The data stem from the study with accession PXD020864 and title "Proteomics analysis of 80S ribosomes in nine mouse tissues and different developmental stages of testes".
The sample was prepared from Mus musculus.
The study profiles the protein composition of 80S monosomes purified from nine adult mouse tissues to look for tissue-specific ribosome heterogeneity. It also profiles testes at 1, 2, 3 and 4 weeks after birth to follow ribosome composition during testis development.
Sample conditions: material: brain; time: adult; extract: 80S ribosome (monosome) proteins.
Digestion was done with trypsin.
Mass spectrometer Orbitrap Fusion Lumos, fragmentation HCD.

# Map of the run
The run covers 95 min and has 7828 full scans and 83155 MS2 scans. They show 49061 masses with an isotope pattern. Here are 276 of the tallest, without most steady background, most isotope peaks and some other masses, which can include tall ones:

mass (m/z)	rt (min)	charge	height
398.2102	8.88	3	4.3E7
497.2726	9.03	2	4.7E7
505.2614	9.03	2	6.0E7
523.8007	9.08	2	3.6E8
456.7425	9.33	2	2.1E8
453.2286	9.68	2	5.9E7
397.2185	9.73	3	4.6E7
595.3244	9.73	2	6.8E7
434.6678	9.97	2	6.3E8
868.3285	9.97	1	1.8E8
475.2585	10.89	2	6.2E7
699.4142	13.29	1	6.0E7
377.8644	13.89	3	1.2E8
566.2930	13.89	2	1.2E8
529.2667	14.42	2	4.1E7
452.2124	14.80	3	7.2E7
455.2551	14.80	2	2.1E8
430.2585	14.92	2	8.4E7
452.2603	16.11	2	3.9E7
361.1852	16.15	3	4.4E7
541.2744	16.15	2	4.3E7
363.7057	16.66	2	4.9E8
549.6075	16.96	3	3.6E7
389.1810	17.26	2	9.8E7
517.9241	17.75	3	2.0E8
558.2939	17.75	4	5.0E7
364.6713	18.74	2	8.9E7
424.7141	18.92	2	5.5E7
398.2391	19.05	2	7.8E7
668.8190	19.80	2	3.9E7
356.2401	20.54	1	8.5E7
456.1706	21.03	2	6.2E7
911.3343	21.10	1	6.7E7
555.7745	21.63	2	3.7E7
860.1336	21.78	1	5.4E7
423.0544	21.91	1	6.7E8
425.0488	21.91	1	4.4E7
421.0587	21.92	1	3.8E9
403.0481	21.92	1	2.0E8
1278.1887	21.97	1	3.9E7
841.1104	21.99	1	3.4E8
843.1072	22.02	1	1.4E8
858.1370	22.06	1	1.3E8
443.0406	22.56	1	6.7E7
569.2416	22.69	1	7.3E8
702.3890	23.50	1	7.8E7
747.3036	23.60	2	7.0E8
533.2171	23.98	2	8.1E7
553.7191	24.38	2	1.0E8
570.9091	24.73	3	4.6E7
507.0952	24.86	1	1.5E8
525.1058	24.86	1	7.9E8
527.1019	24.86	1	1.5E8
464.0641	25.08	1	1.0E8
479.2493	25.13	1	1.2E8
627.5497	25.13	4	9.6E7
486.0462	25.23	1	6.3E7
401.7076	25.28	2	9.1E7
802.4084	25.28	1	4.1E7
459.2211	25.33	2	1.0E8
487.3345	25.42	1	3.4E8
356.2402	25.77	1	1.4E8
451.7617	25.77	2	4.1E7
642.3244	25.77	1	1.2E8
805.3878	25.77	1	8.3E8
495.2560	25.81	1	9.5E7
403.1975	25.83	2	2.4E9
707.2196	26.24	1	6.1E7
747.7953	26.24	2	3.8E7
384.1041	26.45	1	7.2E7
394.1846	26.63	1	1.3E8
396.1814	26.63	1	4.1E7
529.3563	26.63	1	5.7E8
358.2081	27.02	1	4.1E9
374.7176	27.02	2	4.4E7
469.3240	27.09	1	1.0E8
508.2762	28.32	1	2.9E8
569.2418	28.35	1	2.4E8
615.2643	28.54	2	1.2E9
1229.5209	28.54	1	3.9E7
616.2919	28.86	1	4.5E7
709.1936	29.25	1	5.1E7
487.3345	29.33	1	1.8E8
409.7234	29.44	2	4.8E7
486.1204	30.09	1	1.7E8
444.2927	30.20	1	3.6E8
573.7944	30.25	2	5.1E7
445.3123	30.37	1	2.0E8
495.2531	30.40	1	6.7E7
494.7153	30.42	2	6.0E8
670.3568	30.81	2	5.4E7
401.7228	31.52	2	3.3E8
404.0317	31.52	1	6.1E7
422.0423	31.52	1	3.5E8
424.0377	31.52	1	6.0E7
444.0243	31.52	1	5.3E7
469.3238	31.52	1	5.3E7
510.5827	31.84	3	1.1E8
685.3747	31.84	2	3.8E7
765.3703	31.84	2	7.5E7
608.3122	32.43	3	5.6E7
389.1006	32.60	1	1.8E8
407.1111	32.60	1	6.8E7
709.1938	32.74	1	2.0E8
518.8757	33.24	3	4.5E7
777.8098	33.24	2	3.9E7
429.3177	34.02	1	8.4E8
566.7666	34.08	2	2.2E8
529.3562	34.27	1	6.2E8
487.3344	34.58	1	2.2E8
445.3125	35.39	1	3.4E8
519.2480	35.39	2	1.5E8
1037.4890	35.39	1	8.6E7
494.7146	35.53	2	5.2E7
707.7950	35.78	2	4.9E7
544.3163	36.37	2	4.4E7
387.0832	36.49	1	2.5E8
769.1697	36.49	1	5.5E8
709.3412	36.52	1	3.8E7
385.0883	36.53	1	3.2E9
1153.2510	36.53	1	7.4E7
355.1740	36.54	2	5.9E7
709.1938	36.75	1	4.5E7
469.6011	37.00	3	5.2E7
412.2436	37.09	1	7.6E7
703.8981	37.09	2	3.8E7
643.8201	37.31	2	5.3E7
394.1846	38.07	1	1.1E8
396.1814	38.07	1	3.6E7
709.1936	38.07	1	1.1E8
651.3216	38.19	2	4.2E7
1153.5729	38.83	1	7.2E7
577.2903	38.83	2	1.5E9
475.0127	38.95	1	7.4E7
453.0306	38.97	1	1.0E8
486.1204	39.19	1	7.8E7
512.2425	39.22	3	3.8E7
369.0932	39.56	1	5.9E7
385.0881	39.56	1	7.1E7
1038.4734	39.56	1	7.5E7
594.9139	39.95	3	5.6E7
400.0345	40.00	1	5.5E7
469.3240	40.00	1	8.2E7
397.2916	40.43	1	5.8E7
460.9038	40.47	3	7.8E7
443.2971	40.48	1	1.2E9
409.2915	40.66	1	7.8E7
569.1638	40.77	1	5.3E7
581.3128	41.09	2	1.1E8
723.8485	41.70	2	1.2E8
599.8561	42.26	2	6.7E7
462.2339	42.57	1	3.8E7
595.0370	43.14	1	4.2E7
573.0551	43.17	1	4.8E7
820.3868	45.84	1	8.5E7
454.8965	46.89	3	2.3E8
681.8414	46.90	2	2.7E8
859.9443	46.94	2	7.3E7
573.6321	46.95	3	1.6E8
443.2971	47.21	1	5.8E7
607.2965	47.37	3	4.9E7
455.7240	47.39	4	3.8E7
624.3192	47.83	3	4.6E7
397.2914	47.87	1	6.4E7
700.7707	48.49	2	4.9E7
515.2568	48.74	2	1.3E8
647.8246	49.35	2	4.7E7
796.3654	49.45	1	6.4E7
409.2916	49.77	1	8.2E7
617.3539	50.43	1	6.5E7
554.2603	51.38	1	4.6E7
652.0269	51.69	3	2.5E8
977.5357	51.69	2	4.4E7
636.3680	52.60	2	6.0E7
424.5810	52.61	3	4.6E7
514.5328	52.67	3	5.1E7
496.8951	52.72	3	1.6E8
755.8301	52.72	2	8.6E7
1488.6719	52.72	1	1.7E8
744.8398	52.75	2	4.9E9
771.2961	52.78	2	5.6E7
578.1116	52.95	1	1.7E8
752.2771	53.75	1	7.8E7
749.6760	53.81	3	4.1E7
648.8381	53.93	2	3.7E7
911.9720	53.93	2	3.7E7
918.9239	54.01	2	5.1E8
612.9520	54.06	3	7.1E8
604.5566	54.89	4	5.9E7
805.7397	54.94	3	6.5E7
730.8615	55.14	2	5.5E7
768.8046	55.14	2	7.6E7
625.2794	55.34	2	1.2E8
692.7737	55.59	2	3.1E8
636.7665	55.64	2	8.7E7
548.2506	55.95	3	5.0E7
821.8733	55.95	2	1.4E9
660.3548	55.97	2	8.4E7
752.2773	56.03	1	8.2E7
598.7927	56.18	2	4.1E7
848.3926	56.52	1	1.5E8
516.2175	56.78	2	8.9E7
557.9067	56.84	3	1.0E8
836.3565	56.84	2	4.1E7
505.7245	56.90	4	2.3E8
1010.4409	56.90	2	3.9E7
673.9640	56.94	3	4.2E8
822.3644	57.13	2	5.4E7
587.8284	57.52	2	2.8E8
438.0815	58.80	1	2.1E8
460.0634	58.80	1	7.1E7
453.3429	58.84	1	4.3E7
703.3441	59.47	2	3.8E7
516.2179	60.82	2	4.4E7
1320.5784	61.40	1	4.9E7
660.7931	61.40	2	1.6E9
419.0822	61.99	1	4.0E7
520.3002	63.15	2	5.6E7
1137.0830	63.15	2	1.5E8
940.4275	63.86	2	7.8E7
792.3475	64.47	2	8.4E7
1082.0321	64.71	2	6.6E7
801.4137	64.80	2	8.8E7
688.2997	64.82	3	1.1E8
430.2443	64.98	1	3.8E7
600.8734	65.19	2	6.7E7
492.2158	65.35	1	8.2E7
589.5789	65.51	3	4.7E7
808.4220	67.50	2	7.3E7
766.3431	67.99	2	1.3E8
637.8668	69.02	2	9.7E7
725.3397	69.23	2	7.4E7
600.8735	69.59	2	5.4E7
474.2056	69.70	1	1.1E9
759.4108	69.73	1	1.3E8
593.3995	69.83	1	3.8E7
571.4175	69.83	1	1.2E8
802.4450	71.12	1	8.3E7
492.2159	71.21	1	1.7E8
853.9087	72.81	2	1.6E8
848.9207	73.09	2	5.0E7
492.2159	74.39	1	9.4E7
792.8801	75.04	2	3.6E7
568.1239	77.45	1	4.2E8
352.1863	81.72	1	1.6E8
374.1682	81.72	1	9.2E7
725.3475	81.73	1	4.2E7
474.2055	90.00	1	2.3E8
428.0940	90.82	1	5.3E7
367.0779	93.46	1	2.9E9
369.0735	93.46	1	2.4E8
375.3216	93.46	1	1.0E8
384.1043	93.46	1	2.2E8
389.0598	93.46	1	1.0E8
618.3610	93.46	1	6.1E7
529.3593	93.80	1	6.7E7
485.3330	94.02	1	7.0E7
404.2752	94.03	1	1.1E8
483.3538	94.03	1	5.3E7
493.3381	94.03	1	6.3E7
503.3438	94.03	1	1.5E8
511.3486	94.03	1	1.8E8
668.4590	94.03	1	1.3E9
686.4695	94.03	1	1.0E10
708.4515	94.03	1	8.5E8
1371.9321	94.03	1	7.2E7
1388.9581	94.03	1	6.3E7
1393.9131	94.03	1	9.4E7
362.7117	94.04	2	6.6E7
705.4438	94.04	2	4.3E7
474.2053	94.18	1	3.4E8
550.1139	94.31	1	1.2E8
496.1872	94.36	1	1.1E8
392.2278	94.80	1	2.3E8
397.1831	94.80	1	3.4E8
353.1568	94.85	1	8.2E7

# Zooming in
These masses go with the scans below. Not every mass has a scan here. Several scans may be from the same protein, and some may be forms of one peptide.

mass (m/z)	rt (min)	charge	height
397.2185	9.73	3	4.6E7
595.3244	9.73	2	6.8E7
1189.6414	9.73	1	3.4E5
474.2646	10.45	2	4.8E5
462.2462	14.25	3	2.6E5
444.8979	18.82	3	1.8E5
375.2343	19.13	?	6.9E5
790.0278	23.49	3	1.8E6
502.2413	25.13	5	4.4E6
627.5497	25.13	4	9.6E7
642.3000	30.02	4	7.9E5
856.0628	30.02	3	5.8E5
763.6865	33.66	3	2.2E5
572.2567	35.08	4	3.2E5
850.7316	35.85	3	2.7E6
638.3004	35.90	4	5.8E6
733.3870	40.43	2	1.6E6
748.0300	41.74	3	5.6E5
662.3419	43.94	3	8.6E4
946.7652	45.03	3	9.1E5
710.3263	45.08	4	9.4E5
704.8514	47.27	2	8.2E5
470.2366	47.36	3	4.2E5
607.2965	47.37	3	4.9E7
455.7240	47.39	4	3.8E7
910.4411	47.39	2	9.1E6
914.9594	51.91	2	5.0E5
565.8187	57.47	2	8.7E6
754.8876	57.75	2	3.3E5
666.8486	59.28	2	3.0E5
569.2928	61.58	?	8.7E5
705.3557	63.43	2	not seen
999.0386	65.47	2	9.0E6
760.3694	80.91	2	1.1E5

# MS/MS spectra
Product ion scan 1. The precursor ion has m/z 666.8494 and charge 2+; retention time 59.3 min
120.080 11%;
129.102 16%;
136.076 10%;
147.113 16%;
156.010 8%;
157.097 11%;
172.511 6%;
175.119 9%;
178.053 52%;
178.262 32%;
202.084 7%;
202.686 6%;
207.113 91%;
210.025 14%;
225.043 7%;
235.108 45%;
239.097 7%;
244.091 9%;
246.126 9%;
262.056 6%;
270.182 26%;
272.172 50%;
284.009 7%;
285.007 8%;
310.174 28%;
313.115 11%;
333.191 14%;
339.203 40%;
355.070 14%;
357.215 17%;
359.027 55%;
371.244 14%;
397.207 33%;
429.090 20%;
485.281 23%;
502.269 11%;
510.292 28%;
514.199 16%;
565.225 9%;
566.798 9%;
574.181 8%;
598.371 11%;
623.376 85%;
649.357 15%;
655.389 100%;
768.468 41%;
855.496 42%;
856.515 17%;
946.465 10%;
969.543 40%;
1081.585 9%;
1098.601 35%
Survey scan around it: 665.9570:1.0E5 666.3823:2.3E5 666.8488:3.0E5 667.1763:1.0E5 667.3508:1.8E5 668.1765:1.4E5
Sequences that fit:
1. SFENSLGINVPR, confident
Protein: UTP--glucose-1-phosphate uridylyltransferase (Ugp2, Q91ZJ5)
Fragment annotation: 655.389 (y6), 207.113 (a2), 272.172 (y2), 235.108 (b2), 855.496 (y8), 768.468 (y7), 969.543 (y9), 1098.601 (y10), 485.281 (y4), 371.244 (y3), 598.371 (y5), 120.080 (immonium F), 175.119 (y1), 244.091 (internal EN), 565.225 (b5), 202.084 (internal NS)

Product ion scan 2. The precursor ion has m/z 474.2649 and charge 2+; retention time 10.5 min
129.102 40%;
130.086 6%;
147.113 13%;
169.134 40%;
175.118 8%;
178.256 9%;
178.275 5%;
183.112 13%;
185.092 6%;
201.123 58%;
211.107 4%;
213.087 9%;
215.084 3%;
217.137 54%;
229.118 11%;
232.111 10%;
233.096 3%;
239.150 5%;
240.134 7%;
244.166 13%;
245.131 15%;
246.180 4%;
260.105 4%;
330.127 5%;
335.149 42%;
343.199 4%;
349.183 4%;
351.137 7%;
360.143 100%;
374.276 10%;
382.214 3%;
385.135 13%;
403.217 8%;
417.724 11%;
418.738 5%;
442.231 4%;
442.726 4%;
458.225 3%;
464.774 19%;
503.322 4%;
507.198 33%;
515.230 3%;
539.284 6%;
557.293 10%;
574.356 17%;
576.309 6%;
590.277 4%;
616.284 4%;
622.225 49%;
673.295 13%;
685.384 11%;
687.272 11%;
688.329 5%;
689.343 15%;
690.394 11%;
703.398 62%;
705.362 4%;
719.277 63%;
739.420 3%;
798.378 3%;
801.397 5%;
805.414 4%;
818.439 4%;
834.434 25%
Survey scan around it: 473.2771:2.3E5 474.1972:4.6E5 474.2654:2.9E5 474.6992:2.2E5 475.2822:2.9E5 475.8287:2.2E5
Sequences that fit:
1. LMEAEKVK, confident
Protein: Solute carrier family 12 member 5 (Slc12a5, Q91V14) (or a close relative)
Fragment annotation: 703.398 (y6), 217.137 (a2), 129.102 (y1-H2O), 834.434 (y7), 574.356 (y5), 245.131 (b2), 147.113 (y1), 417.724 (y7++), 685.384 (y6-H2O), 374.276 (y3), 130.086 (y1-NH3), 330.127 (internal EAE), 503.322 (y4), 246.180 (y2), 343.199 (y6-H2O++), 458.225 (internal EAEK)

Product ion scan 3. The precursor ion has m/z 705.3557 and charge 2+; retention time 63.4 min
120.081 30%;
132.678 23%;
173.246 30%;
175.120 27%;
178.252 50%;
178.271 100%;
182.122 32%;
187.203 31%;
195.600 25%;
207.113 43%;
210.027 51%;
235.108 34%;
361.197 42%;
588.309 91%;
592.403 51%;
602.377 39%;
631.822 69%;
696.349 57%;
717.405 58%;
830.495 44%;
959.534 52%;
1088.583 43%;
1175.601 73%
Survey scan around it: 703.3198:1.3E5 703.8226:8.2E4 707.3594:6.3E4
Sequences that fit:
1. FSSEELDKLWR, confident
Protein: Alpha-2-macroglobulin receptor-associated protein (Lrpap1, P55302)
Fragment annotation: 588.309 (y9++), 1175.601 (y9), 631.822 (y10++), 717.405 (y5), 696.349 (parent-H2O++), 959.534 (y7), 830.495 (y6), 1088.583 (y8), 207.113 (a2), 361.197 (y2), 602.377 (y4), 235.108 (b2), 120.081 (immonium F), 175.120 (y1)

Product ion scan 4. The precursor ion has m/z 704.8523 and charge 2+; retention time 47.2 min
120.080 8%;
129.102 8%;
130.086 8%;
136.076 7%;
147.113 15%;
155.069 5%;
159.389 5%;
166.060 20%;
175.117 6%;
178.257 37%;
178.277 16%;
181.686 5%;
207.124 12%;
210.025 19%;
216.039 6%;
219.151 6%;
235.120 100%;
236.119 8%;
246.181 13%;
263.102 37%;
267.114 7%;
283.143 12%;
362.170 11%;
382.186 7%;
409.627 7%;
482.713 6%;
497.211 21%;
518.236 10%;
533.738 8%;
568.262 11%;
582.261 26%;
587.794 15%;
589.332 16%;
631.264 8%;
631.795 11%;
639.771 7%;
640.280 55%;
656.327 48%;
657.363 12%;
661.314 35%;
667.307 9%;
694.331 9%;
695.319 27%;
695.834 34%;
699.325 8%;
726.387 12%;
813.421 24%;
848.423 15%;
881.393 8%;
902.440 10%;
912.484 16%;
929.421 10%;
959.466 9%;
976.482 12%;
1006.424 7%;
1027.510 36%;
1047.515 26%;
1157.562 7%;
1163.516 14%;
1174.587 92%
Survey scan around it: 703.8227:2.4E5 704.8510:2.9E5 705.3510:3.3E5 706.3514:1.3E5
Sequences that fit:
1. PHFDVSHGSAQVK, confident
Protein: Hemoglobin subunit alpha (Hba, P01942) (or a close relative)
Fragment annotation: 235.120 (b2), 1174.587 (y11), 656.327 (y12++), 263.102 (internal FD), 1027.510 (y10), 695.834 (parent-H2O++), 582.261 (b11++), 813.421 (y8), 497.211 (b4), 589.332 (y6), 912.484 (y9), 147.113 (y1), 587.794 (y11++), 1163.516 (b11), 246.181 (y2), 207.124 (a2), 726.387 (y7), 362.170 (internal FDV), 631.795 (b12++), 518.236 (b10++), 130.086 (y1-NH3), 120.080 (immonium F), 129.102 (y1-H2O), 1157.562 (y11-NH3), 382.186 (b3), 482.713 (b9++)

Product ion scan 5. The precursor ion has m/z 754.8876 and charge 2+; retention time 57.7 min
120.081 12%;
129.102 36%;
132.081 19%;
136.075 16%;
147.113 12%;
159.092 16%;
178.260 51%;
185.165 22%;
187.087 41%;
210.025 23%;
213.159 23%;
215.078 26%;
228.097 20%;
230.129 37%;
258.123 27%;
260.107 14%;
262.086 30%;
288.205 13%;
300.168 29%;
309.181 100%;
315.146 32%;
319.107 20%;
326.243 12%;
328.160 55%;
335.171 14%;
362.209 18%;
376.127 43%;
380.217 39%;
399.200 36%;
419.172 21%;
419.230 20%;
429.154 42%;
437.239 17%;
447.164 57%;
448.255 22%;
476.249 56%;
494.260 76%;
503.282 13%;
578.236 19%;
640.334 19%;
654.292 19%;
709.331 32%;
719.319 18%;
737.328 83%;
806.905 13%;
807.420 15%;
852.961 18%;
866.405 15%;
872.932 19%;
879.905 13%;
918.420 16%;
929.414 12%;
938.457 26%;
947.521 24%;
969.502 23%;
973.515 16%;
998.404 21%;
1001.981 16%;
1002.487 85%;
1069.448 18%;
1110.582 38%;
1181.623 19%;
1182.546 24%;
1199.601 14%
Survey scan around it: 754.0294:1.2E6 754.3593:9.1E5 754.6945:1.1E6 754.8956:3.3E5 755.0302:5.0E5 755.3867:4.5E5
Sequences that fit:
1. (carb)-GNLAYATSTGGIVNK, tentative
Protein: Isoaspartyl peptidase/L-asparaginase (Asrgl1, Q8C0M9), if the peptide is right
Fragment annotation: 328.160 (b3), 1110.582 (y11), 129.102 (y1-H2O), 399.200 (b4), 300.168 (a3), 215.078 (b2), 947.521 (y10), 1181.623 (y12), 136.075 (immonium Y), 147.113 (y1)

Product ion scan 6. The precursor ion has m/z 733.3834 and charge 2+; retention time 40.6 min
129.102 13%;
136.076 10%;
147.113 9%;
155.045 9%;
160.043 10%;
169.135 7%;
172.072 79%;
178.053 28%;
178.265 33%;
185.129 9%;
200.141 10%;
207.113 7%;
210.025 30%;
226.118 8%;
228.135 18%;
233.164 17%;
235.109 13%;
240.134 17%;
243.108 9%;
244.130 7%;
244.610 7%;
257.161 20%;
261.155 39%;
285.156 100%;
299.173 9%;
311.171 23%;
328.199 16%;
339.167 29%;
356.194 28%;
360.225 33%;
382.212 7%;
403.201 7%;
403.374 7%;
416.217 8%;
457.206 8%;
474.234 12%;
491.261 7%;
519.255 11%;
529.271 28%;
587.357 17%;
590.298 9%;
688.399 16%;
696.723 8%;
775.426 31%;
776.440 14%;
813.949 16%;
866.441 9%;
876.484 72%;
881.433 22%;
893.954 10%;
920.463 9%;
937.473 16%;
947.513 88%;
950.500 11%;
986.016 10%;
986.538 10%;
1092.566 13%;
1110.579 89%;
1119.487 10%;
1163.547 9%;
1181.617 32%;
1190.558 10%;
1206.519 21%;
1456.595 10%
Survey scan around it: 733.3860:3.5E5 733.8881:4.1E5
Sequences that fit:
1. GNLAYATSTGGIVNK, confident
Protein: Isoaspartyl peptidase/L-asparaginase (Asrgl1, Q8C0M9)
Fragment annotation: 285.156 (b3), 1110.579 (y11), 947.513 (y10), 172.072 (b2), 876.484 (y9), 261.155 (y2), 360.225 (y3), 1181.617 (y12), 775.426 (y8), 339.167 (b4-NH3), 356.194 (b4), 257.161 (a3), 228.135 (internal NL), 587.357 (y6), 688.399 (y7), 328.199 (a4), 129.102 (y1-H2O), 1092.566 (y11-H2O), 235.109 (internal AY), 519.255 (b5), 200.141 (internal NL-CO), 136.076 (immonium Y), 155.045 (b2-NH3), 299.173 (internal NLA), 185.129 (internal LA), 147.113 (y1), 590.298 (b6), 491.261 (a5), 244.130 (y2-NH3), 207.113 (internal AY-CO)

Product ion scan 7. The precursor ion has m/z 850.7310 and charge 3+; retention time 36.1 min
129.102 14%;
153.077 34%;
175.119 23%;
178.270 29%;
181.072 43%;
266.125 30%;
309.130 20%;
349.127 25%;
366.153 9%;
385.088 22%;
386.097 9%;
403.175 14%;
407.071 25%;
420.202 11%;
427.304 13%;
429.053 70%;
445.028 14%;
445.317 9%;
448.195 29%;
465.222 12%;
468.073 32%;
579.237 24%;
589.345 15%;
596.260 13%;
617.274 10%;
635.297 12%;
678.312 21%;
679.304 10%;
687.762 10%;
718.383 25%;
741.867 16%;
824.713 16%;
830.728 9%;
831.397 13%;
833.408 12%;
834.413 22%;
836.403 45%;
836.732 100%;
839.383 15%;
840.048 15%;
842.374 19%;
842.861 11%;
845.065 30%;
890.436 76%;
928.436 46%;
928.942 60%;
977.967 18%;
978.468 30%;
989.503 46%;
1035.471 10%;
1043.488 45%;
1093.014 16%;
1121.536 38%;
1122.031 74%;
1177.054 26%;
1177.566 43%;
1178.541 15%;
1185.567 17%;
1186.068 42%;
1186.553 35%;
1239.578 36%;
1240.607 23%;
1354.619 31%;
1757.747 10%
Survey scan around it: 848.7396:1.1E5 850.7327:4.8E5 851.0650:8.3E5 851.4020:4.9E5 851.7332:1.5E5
Sequences that fit:
1. (carb)-HQGVMVGMGQKDSYVGDEAQSKR, fairly confident
Protein: Actin, cytoplasmic 2 (Actg1, P63260) (or a close relative)
Fragment annotation: 890.436 (y8), 1122.031 (y21++ isotope), 928.942 (y17++ isotope), 989.503 (y9), 928.436 (y17++), 1043.488 (y19++), 1177.566 (y22-NH3++ isotope), 181.072 (b1), 1186.068 (y22++ isotope), 1121.536 (y21++), 1239.578 (y11), 153.077 (a1), 1354.619 (y12), 845.065 (parent-NH3+++), 978.468 (y18++ isotope), 448.195 (b4-NH3), 1177.054 (y22-NH3++), 718.383 (y6), 349.127 (b3-NH3), 579.237 (b5-NH3), 175.119 (y1), 834.413 (y15++), 678.312 (b6-NH3), 309.130 (b2), 977.967 (y18++), 1185.567 (y22++), 1093.014 (y20++), 741.867 (y13++), 1178.541 (b11-H2O), 589.345 (y5), 596.260 (b5), 833.408 (y7), 465.222 (b4), 366.153 (b3)

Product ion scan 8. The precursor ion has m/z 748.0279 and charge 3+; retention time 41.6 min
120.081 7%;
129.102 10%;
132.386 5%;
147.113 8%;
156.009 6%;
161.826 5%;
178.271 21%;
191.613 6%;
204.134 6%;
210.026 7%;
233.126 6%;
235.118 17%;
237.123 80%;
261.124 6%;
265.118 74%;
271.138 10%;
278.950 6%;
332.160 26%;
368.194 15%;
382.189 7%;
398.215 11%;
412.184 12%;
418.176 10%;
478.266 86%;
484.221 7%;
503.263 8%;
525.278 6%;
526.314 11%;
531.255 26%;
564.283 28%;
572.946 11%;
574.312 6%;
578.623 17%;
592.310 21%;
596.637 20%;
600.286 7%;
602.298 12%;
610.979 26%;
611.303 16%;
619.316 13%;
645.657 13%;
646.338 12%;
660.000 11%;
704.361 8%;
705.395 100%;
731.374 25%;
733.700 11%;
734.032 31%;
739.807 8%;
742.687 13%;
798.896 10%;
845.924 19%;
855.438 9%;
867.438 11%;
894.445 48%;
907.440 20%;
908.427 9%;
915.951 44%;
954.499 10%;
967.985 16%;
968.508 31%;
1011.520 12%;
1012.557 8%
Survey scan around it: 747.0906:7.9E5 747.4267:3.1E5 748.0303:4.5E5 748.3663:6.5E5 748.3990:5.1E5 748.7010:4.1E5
Sequences that fit: unknown

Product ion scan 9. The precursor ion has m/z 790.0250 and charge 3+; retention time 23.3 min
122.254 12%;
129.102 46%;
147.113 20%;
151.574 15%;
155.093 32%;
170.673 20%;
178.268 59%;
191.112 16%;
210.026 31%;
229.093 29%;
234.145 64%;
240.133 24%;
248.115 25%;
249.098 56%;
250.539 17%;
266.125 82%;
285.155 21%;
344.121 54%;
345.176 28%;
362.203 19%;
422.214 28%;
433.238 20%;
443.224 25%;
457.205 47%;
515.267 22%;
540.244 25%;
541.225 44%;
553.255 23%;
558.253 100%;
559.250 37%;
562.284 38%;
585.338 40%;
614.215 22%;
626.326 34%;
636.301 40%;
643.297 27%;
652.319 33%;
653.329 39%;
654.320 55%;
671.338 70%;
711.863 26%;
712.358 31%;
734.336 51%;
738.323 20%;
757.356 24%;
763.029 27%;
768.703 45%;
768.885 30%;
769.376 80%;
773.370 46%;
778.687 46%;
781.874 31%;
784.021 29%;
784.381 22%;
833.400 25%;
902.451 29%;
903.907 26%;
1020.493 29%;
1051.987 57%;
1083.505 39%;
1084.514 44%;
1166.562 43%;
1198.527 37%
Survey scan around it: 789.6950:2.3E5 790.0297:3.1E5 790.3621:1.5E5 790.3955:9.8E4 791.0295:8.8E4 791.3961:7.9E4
Sequences that fit:
1. HQGVMVGM(ox)GQ(deam)KDSYVGDEAQSK, leaning
2. HQGVMVGM(ox)GQKDSYVGDEAQSK as its M+1 isotope, doubtful
The extra dalton could be deamidation or an isotope peak.
Protein: Actin, cytoplasmic 2 (Actg1, P63260) (or a close relative)
Fragment annotation, taking the likeliest candidate: 266.125 (b2), 234.145 (y2), 1051.987 (y20++), 249.098 (b2-NH3), 734.336 (y7), 457.205 (b9++), 129.102 (y1-H2O), 1084.514 (y10 isotope), 1083.505 (y10), 562.284 (y5), 1198.527 (y11), 652.319 (b6), 784.021 (parent-H2O+++), 422.214 (b4), 345.176 (y3-NH3), 643.297 (b12++), 903.907 (b17++), 833.400 (y8), 248.115 (b2-H2O), 553.255 (b5), 285.155 (internal QGV), 147.113 (y1), 433.238 (y4), 362.203 (y3)

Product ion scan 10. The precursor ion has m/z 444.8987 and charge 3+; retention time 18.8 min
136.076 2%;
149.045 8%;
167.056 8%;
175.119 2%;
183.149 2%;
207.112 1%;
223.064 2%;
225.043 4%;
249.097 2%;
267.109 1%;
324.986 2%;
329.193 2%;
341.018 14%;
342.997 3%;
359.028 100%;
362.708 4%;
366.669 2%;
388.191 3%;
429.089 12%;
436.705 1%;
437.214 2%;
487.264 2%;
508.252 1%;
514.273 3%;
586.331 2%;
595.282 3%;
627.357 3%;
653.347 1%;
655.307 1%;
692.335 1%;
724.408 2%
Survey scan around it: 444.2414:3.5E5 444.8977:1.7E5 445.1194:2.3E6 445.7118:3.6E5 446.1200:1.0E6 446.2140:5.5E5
Sequences that fit:
1. EHVPFHVSPGAR, fairly confident
Protein: Ensconsin (Map7, O88735)
Fragment annotation: 175.119 (y1), 487.264 (y5), 249.097 (b2-H2O), 586.331 (y6), 267.109 (b2)

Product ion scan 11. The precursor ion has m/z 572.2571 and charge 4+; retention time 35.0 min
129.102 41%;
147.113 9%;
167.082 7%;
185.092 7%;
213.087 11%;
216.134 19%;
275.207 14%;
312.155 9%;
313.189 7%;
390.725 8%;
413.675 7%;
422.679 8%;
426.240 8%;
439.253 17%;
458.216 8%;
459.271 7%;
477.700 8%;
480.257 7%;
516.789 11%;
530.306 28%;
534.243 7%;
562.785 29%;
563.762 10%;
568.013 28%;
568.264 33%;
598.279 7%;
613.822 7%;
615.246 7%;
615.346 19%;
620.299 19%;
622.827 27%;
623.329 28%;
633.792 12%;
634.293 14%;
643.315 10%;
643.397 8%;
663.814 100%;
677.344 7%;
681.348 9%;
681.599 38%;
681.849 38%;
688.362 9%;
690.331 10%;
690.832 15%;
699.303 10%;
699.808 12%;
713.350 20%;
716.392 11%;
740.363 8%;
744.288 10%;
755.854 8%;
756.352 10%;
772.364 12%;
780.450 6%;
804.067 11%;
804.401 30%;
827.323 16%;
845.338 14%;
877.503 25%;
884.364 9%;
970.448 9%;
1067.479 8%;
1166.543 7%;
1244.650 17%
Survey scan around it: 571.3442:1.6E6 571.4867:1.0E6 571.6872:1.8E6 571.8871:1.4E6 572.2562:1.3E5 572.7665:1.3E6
Sequences that fit:
1. (pyro)-QM(ox)EKDETVSDC(cam)SPHIANIGR, fairly confident
Protein: F-actin-capping protein subunit beta (Capzb, P47757)
Fragment annotation: 663.814 (y12++), 562.785 (y10++), 530.306 (y5), 877.503 (y8), 713.350 (y13++), 620.299 (y11++), 439.253 (y8++), 643.397 (y6), 390.725 (y7++), 459.271 (y4), 780.450 (y7)

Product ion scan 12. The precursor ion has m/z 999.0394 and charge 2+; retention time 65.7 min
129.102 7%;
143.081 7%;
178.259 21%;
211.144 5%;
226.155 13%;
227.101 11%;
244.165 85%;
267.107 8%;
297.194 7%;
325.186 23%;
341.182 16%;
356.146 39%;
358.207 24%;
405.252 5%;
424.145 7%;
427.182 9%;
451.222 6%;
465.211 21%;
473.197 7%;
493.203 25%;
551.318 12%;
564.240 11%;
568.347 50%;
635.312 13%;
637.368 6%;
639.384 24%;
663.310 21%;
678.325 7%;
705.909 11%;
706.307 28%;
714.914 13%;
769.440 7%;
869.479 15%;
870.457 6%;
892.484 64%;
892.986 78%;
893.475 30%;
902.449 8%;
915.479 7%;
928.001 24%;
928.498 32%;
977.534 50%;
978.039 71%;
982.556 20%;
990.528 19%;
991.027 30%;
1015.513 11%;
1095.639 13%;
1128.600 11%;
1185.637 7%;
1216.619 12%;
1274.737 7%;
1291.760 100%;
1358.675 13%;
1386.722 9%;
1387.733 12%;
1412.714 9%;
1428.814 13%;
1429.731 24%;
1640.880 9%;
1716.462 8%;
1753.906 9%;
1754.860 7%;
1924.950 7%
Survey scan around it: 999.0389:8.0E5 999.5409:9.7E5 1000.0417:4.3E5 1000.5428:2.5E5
Sequences that fit:
1. (carb)-VAPEEHPVLLTEAPLNPK, leaning
Protein: Actin, cytoplasmic 2 (Actg1, P63260) (or a close relative), if the peptide is right
Fragment annotation: 1291.760 (y12), 244.165 (y2), 892.986 (y16++ isotope), 892.484 (y16++), 568.347 (y5), 356.146 (internal PEE), 928.498 (y17++ isotope), 991.027 (parent-NH3++ isotope), 706.307 (b6), 493.203 (internal PEEH), 1429.731 (b13), 639.384 (y6), 928.001 (y17++), 358.207 (y3), 325.186 (internal PLN), 982.556 (y9), 990.528 (parent-NH3++), 341.182 (y3-NH3), 869.479 (y8), 1358.675 (b12), 1428.814 (y13), 226.155 (y2-H2O), 714.914 (y13++), 1095.639 (y10), 551.318 (y5-NH3), 227.101 (internal PE), 1015.513 (b9), 1128.600 (b10), 705.909 (y13-H2O++), 1753.906 (b16), 427.182 (internal APEE), 902.449 (b8), 267.107 (internal EH), 143.081 (b1), 678.325 (a6), 1274.737 (y12-NH3), 129.102 (y1-H2O), 211.144 (internal PL)

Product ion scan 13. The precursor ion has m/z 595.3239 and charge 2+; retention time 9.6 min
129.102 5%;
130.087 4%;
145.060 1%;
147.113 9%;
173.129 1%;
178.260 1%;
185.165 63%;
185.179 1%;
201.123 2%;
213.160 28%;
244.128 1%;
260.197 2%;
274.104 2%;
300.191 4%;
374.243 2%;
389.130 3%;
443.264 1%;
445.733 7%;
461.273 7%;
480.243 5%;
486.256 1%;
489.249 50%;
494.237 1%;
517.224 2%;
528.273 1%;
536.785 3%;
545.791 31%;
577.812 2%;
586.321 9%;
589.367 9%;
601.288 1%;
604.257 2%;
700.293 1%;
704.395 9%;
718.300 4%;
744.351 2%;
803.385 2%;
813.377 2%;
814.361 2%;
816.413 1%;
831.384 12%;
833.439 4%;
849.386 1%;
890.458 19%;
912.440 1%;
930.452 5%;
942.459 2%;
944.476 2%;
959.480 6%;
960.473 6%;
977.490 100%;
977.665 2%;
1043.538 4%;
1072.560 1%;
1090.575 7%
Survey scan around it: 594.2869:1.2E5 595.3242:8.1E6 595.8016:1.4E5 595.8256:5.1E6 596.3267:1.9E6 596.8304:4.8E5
Sequences that fit:
1. VLSGEDKSNIK, confident
Protein: Hemoglobin subunit alpha (Hba, P01942) (or a close relative)
Fragment annotation: 977.490 (y9), 185.165 (a2), 489.249 (y9++), 545.791 (y10++), 213.160 (b2), 890.458 (y8), 147.113 (y1), 586.321 (parent-H2O++), 589.367 (y5), 704.395 (y6), 461.273 (y4), 445.733 (y8++), 1090.575 (y10), 960.473 (y9-NH3), 959.480 (y9-H2O), 930.452 (b9), 129.102 (y1-H2O), 480.243 (y9-H2O++), 1043.538 (b10), 833.439 (y7), 300.191 (b3), 130.087 (y1-NH3), 536.785 (y10-H2O++), 389.130 (internal SGED), 201.123 (internal LS), 260.197 (y2), 274.104 (internal SGE), 374.243 (y3), 601.288 (b6), 244.128 (internal DK), 443.264 (y4-H2O), 912.440 (b9-H2O), 816.413 (b8), 1072.560 (y10-H2O), 486.256 (b5), 145.060 (internal SG), 173.129 (internal LS-CO)

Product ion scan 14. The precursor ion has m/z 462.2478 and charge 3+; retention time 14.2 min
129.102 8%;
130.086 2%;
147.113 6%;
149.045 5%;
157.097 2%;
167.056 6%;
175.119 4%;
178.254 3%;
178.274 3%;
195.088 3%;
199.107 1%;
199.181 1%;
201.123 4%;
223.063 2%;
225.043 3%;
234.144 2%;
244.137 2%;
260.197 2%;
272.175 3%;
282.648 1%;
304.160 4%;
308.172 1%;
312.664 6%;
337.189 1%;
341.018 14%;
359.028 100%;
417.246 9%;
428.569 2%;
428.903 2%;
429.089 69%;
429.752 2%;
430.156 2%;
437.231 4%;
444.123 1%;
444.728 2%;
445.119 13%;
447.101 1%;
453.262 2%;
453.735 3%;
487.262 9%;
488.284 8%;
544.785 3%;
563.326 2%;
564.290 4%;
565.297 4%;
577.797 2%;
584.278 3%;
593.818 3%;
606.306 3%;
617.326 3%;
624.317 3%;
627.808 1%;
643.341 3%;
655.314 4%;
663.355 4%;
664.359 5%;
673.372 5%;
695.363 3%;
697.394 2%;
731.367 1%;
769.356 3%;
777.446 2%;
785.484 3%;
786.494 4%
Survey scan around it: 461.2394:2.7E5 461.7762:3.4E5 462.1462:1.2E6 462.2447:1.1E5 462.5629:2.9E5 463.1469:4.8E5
Sequences that fit:
1. TPVNDGKYHVVR, fairly confident
Protein: Neurexin-3 (Nrxn3, Q6P9K9)
Fragment annotation: 487.262 (y8++), 673.372 (y5), 175.119 (y1), 584.278 (b6), 593.818 (y10++), 429.752 (y7++), 337.189 (y5++), 199.107 (b2)
Apparently also in the isolation window: HGIQQVLK/2 at m/z 461.78, with 147.113 (y1), 195.088 (b2), 260.197 (y2), 308.172 (b3), 564.290 (b5), 663.355 (b6), 785.484 (y7)

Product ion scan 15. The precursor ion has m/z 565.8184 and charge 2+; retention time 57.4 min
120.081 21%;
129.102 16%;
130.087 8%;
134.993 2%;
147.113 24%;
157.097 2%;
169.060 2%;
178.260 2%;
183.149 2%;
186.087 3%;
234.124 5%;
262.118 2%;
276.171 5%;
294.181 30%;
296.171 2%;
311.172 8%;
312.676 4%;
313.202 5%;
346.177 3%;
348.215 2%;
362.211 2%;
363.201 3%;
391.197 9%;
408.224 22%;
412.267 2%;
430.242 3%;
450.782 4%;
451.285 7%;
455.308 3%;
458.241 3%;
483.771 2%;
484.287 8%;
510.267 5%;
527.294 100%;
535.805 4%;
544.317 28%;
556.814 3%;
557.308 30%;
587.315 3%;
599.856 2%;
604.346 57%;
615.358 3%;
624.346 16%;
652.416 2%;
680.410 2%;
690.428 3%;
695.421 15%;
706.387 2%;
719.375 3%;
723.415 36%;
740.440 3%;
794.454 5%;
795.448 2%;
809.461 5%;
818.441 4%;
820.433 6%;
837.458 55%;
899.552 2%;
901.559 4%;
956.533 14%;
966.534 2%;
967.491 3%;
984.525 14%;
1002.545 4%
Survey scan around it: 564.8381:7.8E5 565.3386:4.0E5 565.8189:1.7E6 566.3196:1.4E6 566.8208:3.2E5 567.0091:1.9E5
Sequences that fit:
1. (carb)-LRVDPVNFK, fairly confident
Protein: Hemoglobin subunit alpha (Hba, P01942) (or a close relative)
Fragment annotation: 527.294 (b4), 604.346 (y5), 837.458 (b7), 723.415 (b6), 294.181 (y2), 557.308 (parent-NH3++), 147.113 (y1), 408.224 (y3), 120.081 (immonium F), 129.102 (a1), 624.346 (b5), 695.421 (a6), 956.533 (y8-H2O), 984.525 (b8), 391.197 (y3-NH3), 130.087 (y1-NH3), 311.172 (internal PVN), 820.433 (b7-NH3), 313.202 (b2), 510.267 (b4-NH3), 234.124 (internal NF-CO), 809.461 (a7), 276.171 (y2-H2O), 818.441 (y7), 312.676 (b5++), 719.375 (y6), 458.241 (internal PVNF), 556.814 (parent-H2O++), 587.315 (y5-NH3), 967.491 (b8-NH3), 157.097 (b1), 362.211 (b6++), 412.267 (b3), 262.118 (internal NF), 706.387 (b6-NH3), 296.171 (b2-NH3)

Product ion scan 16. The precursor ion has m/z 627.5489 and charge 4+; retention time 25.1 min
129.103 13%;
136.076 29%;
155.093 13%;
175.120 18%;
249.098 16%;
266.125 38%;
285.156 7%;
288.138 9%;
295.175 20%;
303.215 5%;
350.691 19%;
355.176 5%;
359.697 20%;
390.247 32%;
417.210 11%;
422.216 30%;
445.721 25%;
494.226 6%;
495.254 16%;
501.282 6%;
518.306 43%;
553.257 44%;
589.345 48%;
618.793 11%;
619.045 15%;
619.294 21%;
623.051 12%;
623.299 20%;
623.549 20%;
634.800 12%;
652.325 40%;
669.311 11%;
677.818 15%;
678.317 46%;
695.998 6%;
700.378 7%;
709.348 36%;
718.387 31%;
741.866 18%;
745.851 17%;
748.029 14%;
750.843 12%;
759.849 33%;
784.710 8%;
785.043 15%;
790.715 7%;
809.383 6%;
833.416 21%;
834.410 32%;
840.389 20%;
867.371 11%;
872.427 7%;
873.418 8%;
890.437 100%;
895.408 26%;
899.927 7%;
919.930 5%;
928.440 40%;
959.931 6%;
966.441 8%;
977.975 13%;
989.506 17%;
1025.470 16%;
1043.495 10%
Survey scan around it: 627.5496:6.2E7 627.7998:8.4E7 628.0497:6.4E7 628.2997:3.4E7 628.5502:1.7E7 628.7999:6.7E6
Against scan 7, this peptide measures about 43.00 Da lighter. Recurring here: scan 7's y7, y8, y9, y13++, y15++, y17++, y18++ and y19++. Moved by the same mass: scan 7's b2 to 266.125, b4 to 422.216, b5 to 553.257.
Sequences that fit:
1. HQGVMVGMGQKDSYVGDEAQSKR, confident
Protein: Actin, cytoplasmic 2 (Actg1, P63260) (or a close relative)
Fragment annotation: 890.437 (y8), 589.345 (y5), 678.317 (b13++), 553.257 (b5), 518.306 (y4), 928.440 (y17++), 652.325 (b6), 266.125 (b2), 709.348 (b7), 759.849 (b14++), 834.410 (y15++), 390.247 (y3), 718.387 (y6), 422.216 (b4), 136.076 (immonium Y), 895.408 (b17++), 445.721 (y8++), 833.416 (y7), 619.294 (y17+++), 623.549 (parent-NH3++++ isotope), 295.175 (y5++), 840.389 (b8), 623.299 (parent-NH3++++), 359.697 (y6++), 350.691 (y6-H2O++), 741.866 (y13++), 175.120 (y1), 989.506 (y9), 1025.470 (b10), 249.098 (b2-NH3), 495.254 (y9++), 677.818 (y12++), 748.029 (y21+++), 977.975 (y18++), 623.051 (parent-H2O++++), 634.800 (b12++), 750.843 (b14-H2O++), 669.311 (b13-H2O++), 417.210 (y7++), 1043.495 (y19++), 288.138 (internal GVM), 873.418 (y8-NH3), 899.927 (y16++), 285.156 (internal QGV), 790.715 (y22+++), 872.427 (y8-H2O), 700.378 (y6-H2O), 809.383 (b15++), 494.226 (internal KDSY), 695.998 (y19+++), 959.931 (b18++), 501.282 (y4-NH3), 919.930 (y17-NH3++), 303.215 (y2), 355.176 (b7++)

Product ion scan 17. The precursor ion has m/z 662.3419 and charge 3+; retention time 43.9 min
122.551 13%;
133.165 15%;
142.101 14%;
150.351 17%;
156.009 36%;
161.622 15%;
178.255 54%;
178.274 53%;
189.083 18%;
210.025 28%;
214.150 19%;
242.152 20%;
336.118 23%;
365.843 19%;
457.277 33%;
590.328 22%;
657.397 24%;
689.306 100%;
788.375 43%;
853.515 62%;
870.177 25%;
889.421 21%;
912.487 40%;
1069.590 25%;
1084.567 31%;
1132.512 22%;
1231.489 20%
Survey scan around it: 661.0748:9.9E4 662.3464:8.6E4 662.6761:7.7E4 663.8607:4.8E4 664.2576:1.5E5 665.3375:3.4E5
Sequences that fit:
1. RMSDAQVQTDPVSIGPVGK, fairly confident
Protein: Breast carcinoma-amplified sequence 1 homolog (Bcas1, Q80YN3)
Fragment annotation: 689.306 (b6), 853.515 (y9), 788.375 (b7), 457.277 (y5), 1069.590 (y11), 657.397 (y7), 590.328 (y12-H2O++), 1132.512 (b10)

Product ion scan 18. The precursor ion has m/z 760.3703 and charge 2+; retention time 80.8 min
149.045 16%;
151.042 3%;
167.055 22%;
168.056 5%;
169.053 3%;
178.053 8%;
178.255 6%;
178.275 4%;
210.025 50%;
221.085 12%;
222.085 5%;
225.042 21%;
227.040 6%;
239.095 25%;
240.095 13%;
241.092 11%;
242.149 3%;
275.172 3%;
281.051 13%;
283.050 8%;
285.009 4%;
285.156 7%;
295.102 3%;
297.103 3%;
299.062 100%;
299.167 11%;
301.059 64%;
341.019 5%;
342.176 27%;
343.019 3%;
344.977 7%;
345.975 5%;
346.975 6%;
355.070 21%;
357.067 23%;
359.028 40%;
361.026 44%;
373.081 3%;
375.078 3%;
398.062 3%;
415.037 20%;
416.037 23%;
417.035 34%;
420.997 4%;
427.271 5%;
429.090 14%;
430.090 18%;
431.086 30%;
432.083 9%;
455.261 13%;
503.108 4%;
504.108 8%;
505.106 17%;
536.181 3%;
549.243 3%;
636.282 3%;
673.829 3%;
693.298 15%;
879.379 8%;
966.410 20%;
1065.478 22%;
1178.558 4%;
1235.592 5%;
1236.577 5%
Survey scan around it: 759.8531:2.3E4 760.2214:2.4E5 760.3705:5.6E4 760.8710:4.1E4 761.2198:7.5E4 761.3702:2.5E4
Sequences that fit: unknown

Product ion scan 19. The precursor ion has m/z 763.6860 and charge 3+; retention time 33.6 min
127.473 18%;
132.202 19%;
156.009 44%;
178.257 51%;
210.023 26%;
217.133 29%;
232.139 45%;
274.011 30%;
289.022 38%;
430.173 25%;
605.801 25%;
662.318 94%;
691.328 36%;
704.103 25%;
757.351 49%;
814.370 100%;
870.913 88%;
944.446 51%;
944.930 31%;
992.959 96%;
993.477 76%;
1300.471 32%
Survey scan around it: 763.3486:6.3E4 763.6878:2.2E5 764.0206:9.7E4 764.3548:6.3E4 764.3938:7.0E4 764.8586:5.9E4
Sequences that fit:
1. ESSPFINSTDTEKGREYDGR as its M+1 isotope, fairly confident
Protein: Solute carrier family 12 member 5 (Slc12a5, Q91V14)
Fragment annotation: 814.370 (y14++), 992.959 (y17++), 662.318 (y17+++), 870.913 (y15++), 944.446 (y16++), 757.351 (y13++), 232.139 (y2), 691.328 (y18+++), 605.801 (y10++)

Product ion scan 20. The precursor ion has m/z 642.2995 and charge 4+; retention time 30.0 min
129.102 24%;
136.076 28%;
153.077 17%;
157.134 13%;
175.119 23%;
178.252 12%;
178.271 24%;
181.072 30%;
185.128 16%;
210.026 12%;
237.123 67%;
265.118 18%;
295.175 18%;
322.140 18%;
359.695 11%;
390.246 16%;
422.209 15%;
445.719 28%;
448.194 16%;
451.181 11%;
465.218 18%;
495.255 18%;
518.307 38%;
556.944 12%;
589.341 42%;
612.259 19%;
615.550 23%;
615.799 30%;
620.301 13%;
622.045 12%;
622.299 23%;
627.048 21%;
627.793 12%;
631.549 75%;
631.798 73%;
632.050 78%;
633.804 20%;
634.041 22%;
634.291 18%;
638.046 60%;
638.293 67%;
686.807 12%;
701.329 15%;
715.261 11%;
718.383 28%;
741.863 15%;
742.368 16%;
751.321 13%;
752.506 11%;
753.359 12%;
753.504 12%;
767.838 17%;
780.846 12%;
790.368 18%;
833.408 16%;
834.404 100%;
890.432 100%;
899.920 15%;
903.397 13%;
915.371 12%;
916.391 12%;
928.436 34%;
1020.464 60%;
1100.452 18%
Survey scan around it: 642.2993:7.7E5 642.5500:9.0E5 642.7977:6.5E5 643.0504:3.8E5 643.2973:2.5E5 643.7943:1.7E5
Compared with scan 7, this peptide measures about 16.00 Da heavier. Recurring here: scan 7's y1, y5, y6, y7, y8, y13++, y15++ and y17++. Shifted by that mass: scan 7's b5 to 612.259.
Sequences that fit:
1. (carb)-HQGVM(ox)VGMGQKDSYVGDEAQSKR, fairly confident
Protein: Actin, cytoplasmic 2 (Actg1, P63260) (or a close relative)
Fragment annotation: 890.432 (y8), 834.404 (y15++), 638.293 (parent-NH3++++ isotope), 638.046 (parent-NH3++++), 1020.464 (b10-CH4SO), 589.341 (y5), 518.307 (y4), 928.436 (y17++), 181.072 (b1), 136.076 (immonium Y), 718.383 (y6), 445.719 (y8++), 175.119 (y1), 612.259 (b5), 295.175 (y5++), 495.255 (y9++), 465.218 (b4), 153.077 (a1), 833.408 (y7), 448.194 (b4-NH3), 390.246 (y3), 742.368 (y13++ isotope), 741.863 (y13++), 899.920 (y16++), 701.329 (y19+++), 751.321 (b7-NH3), 620.301 (y11++), 916.391 (b17-NH3++), 753.359 (y21+++), 359.695 (y6++)

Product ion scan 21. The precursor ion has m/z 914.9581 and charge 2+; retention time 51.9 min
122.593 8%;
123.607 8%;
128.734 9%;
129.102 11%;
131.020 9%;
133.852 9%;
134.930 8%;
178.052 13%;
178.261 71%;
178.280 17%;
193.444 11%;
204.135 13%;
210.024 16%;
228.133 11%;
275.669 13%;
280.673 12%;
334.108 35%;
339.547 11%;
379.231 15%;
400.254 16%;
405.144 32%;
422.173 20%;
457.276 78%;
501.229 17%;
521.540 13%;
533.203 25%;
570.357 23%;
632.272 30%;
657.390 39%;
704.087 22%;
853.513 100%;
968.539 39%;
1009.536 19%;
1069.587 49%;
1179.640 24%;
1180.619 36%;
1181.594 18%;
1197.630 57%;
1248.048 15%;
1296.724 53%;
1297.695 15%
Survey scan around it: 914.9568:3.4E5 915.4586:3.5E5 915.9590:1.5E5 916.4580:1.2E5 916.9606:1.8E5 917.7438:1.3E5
Compared with scan 17, the neutral mass is about 156.10 Da lighter. The peaks in common include scan 17's y5, y7, y9 and y11. Moved by the same mass: scan 17's b6 to 533.203 (b5 here), b7 to 632.272 (b6 here).
Sequences that fit:
1. MSDAQVQTDPVSIGPVGK, confident
Protein: Breast carcinoma-amplified sequence 1 homolog (Bcas1, Q80YN3)
Fragment annotation: 853.513 (y9), 457.276 (y5), 1197.630 (y12), 1296.724 (y13), 1069.587 (y11), 657.390 (y7), 968.539 (y10), 1180.619 (y12-NH3), 334.108 (b3), 405.144 (b4), 632.272 (b6), 533.203 (b5), 1179.640 (y12-H2O), 570.357 (y6), 400.254 (y4), 204.135 (y2), 228.133 (internal QV), 129.102 (y1-H2O)

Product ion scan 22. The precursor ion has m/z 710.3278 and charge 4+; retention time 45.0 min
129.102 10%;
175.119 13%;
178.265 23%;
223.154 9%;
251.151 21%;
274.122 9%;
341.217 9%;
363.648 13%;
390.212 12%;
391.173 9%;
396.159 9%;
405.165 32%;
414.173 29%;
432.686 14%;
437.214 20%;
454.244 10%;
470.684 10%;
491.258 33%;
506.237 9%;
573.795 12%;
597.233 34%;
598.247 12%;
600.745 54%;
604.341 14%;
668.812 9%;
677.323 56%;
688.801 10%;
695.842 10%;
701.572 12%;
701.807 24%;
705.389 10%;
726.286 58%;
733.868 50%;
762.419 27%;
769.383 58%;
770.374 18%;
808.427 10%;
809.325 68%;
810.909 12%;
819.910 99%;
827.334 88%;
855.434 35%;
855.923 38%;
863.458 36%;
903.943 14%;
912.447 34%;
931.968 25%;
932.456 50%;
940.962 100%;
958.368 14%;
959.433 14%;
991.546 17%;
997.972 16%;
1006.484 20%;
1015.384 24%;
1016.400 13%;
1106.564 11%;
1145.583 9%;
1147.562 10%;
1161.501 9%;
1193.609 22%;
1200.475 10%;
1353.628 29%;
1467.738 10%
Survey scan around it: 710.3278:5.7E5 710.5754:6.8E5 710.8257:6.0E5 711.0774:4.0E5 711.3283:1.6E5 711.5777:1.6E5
Sequences that fit:
1. HLDAC(cam)ETMGNATAIC(cam)SDKTGTLTTNR, confident
Protein: Plasma membrane calcium-transporting ATPase 2 (Atp2b2, Q9R0K7)
Fragment annotation: 940.962 (y18++), 819.910 (y15++), 827.334 (b7), 809.325 (b7-H2O), 769.383 (y14++), 726.286 (b6), 677.323 (y12++), 600.745 (b11++), 733.868 (y13++), 932.456 (y18-NH3++), 863.458 (y8), 855.434 (y16++), 912.447 (y17++), 491.258 (y4), 405.165 (b7-H2O++), 414.173 (b7++), 1353.628 (y12), 762.419 (y7), 931.968 (y18-H2O++), 1015.384 (b9), 1193.609 (y11), 251.151 (b2), 437.214 (b4), 1006.484 (y19++), 991.546 (y9), 997.972 (y19-NH3++), 903.943 (y17-NH3++), 604.341 (y5), 958.368 (b8), 175.119 (y1), 363.648 (b6++), 810.909 (y15-H2O++), 390.212 (y3), 1106.564 (y10), 470.684 (b8-H2O++), 705.389 (y6), 1200.475 (b11), 668.812 (y12-NH3++), 274.122 (internal IC(cam)), 223.154 (a2)

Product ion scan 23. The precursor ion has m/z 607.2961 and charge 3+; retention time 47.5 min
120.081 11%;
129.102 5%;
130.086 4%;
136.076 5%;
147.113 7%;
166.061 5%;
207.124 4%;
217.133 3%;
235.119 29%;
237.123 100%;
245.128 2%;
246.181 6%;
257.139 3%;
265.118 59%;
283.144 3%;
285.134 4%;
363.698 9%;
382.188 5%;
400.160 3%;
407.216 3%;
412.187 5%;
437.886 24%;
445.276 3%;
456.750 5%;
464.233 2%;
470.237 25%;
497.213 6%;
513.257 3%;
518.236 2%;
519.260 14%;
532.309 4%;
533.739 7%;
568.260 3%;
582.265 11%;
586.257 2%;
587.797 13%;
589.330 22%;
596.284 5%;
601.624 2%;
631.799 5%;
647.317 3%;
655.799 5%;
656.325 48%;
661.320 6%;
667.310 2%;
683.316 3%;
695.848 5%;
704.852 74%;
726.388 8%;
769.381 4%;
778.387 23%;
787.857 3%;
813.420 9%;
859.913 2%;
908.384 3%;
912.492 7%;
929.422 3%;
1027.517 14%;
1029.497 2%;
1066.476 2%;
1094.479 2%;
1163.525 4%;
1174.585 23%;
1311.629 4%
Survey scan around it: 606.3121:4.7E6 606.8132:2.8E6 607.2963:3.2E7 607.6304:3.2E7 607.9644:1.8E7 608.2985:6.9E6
Compared with scan 4, this peptide measures about 411.18 Da heavier. Shared peaks include that scan's y6, y7, y8, y9, y10, y11, y11++ and y12++. Moved by the same mass, divided by the ion's charge: that scan's b11++ to 787.857 (b14++ here).
Sequences that fit:
1. TYFPHFDVSHGSAQVK, confident
Protein: Hemoglobin subunit alpha (Hba, P01942) (or a close relative)
Fragment annotation: 237.123 (a2), 704.852 (y13++), 265.118 (b2), 656.325 (y12++), 235.119 (internal PH), 470.237 (y13+++), 778.387 (y14++), 1174.585 (y11), 589.330 (y6), 519.260 (y14+++), 1027.517 (y10), 587.797 (y11++), 120.081 (immonium F), 813.420 (y8), 363.698 (y7++), 726.388 (y7), 147.113 (y1), 912.492 (y9), 497.213 (internal PHFD), 246.181 (y2), 382.188 (internal FPH), 412.187 (b3), 695.848 (y13-H2O++), 136.076 (immonium Y), 129.102 (y1-H2O), 456.750 (y9++), 596.284 (internal PHFDV), 285.134 (internal HF), 769.381 (y14-H2O++), 532.309 (y5), 207.124 (internal PH-CO), 130.086 (y1-NH3), 647.317 (y12-H2O++), 683.316 (internal PHFDVS), 400.160 (internal HFD), 407.216 (y8++), 445.276 (y4), 787.857 (b14++), 217.133 (internal FP-CO), 257.139 (internal HF-CO), 601.624 (parent-NH3+++), 245.128 (internal FP), 859.913 (y15++)

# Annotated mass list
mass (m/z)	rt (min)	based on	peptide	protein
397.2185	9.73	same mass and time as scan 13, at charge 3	VLSGEDKSNIK	Hba (or a close relative)
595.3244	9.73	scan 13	VLSGEDKSNIK	Hba (or a close relative)
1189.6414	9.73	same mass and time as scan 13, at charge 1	VLSGEDKSNIK	Hba (or a close relative)
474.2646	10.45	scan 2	LMEAEKVK	Slc12a5 (or a close relative)
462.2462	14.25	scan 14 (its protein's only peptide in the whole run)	TPVNDGKYHVVR	Nrxn3 (rests on one peptide)
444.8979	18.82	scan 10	EHVPFHVSPGAR	Map7
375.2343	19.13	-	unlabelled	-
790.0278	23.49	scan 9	HQGVMVGM(ox)GQ(deam)KDSYVGDEAQSK (uncertain)	Actg1 (or a close relative)
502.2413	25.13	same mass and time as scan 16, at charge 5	HQGVMVGMGQKDSYVGDEAQSKR	Actg1 (or a close relative)
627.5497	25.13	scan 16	HQGVMVGMGQKDSYVGDEAQSKR	Actg1 (or a close relative)
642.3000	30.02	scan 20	(carb)-HQGVM(ox)VGMGQKDSYVGDEAQSKR	Actg1 (or a close relative)
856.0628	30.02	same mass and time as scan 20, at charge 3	(carb)-HQGVM(ox)VGMGQKDSYVGDEAQSKR	Actg1 (or a close relative)
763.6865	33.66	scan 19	ESSPFINSTDTEKGREYDGR as its M+1 isotope	Slc12a5
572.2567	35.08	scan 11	(pyro)-QM(ox)EKDETVSDC(cam)SPHIANIGR	Capzb
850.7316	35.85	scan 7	(carb)-HQGVMVGMGQKDSYVGDEAQSKR	Actg1 (or a close relative)
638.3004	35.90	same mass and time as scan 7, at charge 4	(carb)-HQGVMVGMGQKDSYVGDEAQSKR	Actg1 (or a close relative)
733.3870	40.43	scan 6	GNLAYATSTGGIVNK	Asrgl1
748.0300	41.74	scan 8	unlabelled	-
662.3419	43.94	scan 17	RMSDAQVQTDPVSIGPVGK	Bcas1
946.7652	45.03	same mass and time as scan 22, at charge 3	HLDAC(cam)ETMGNATAIC(cam)SDKTGTLTTNR	Atp2b2
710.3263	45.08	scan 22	HLDAC(cam)ETMGNATAIC(cam)SDKTGTLTTNR	Atp2b2
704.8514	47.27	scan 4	PHFDVSHGSAQVK	Hba (or a close relative)
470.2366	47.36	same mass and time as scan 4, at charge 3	PHFDVSHGSAQVK	Hba (or a close relative)
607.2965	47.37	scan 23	TYFPHFDVSHGSAQVK	Hba (or a close relative)
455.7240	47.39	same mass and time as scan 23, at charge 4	TYFPHFDVSHGSAQVK	Hba (or a close relative)
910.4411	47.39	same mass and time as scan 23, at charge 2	TYFPHFDVSHGSAQVK	Hba (or a close relative)
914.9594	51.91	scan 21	MSDAQVQTDPVSIGPVGK	Bcas1
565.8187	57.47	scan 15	(carb)-LRVDPVNFK	Hba (or a close relative)
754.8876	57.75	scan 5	(carb)-GNLAYATSTGGIVNK (only a guess)	Asrgl1, if the peptide is right
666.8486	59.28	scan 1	SFENSLGINVPR	Ugp2
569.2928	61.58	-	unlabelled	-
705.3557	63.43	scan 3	FSSEELDKLWR	Lrpap1
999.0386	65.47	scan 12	(carb)-VAPEEHPVLLTEAPLNPK (uncertain)	Actg1 (or a close relative), if the peptide is right
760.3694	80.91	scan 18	unlabelled	-

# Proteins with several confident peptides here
- Scans 2 and 19: 2 peptides of Solute carrier family 12 member 5 (Slc12a5, Q91V14). These scans cover residues 47-66 and 755-762 of its 1138 residues. 1 of the peptides could also come from a close relative.
- Scans 4, 13, 15 and 23: 4 peptides of Hemoglobin subunit alpha (Hba, P01942). These scans cover residues 2-12, 42-57 and 92-100 of its 142 residues. 1 of the peptides could also come from a close relative.
- Scans 7, 9, 16 and 20: 2 peptides of Actin, cytoplasmic 2 (Actg1, P63260). These scans cover residues 40-62 of its 375 residues. Each could also come from a close relative. Scan 12 may belong here too.
- Scans 17 and 21: 2 peptides of Breast carcinoma-amplified sequence 1 homolog (Bcas1, Q80YN3). These scans cover residues 613-631 of its 633 residues.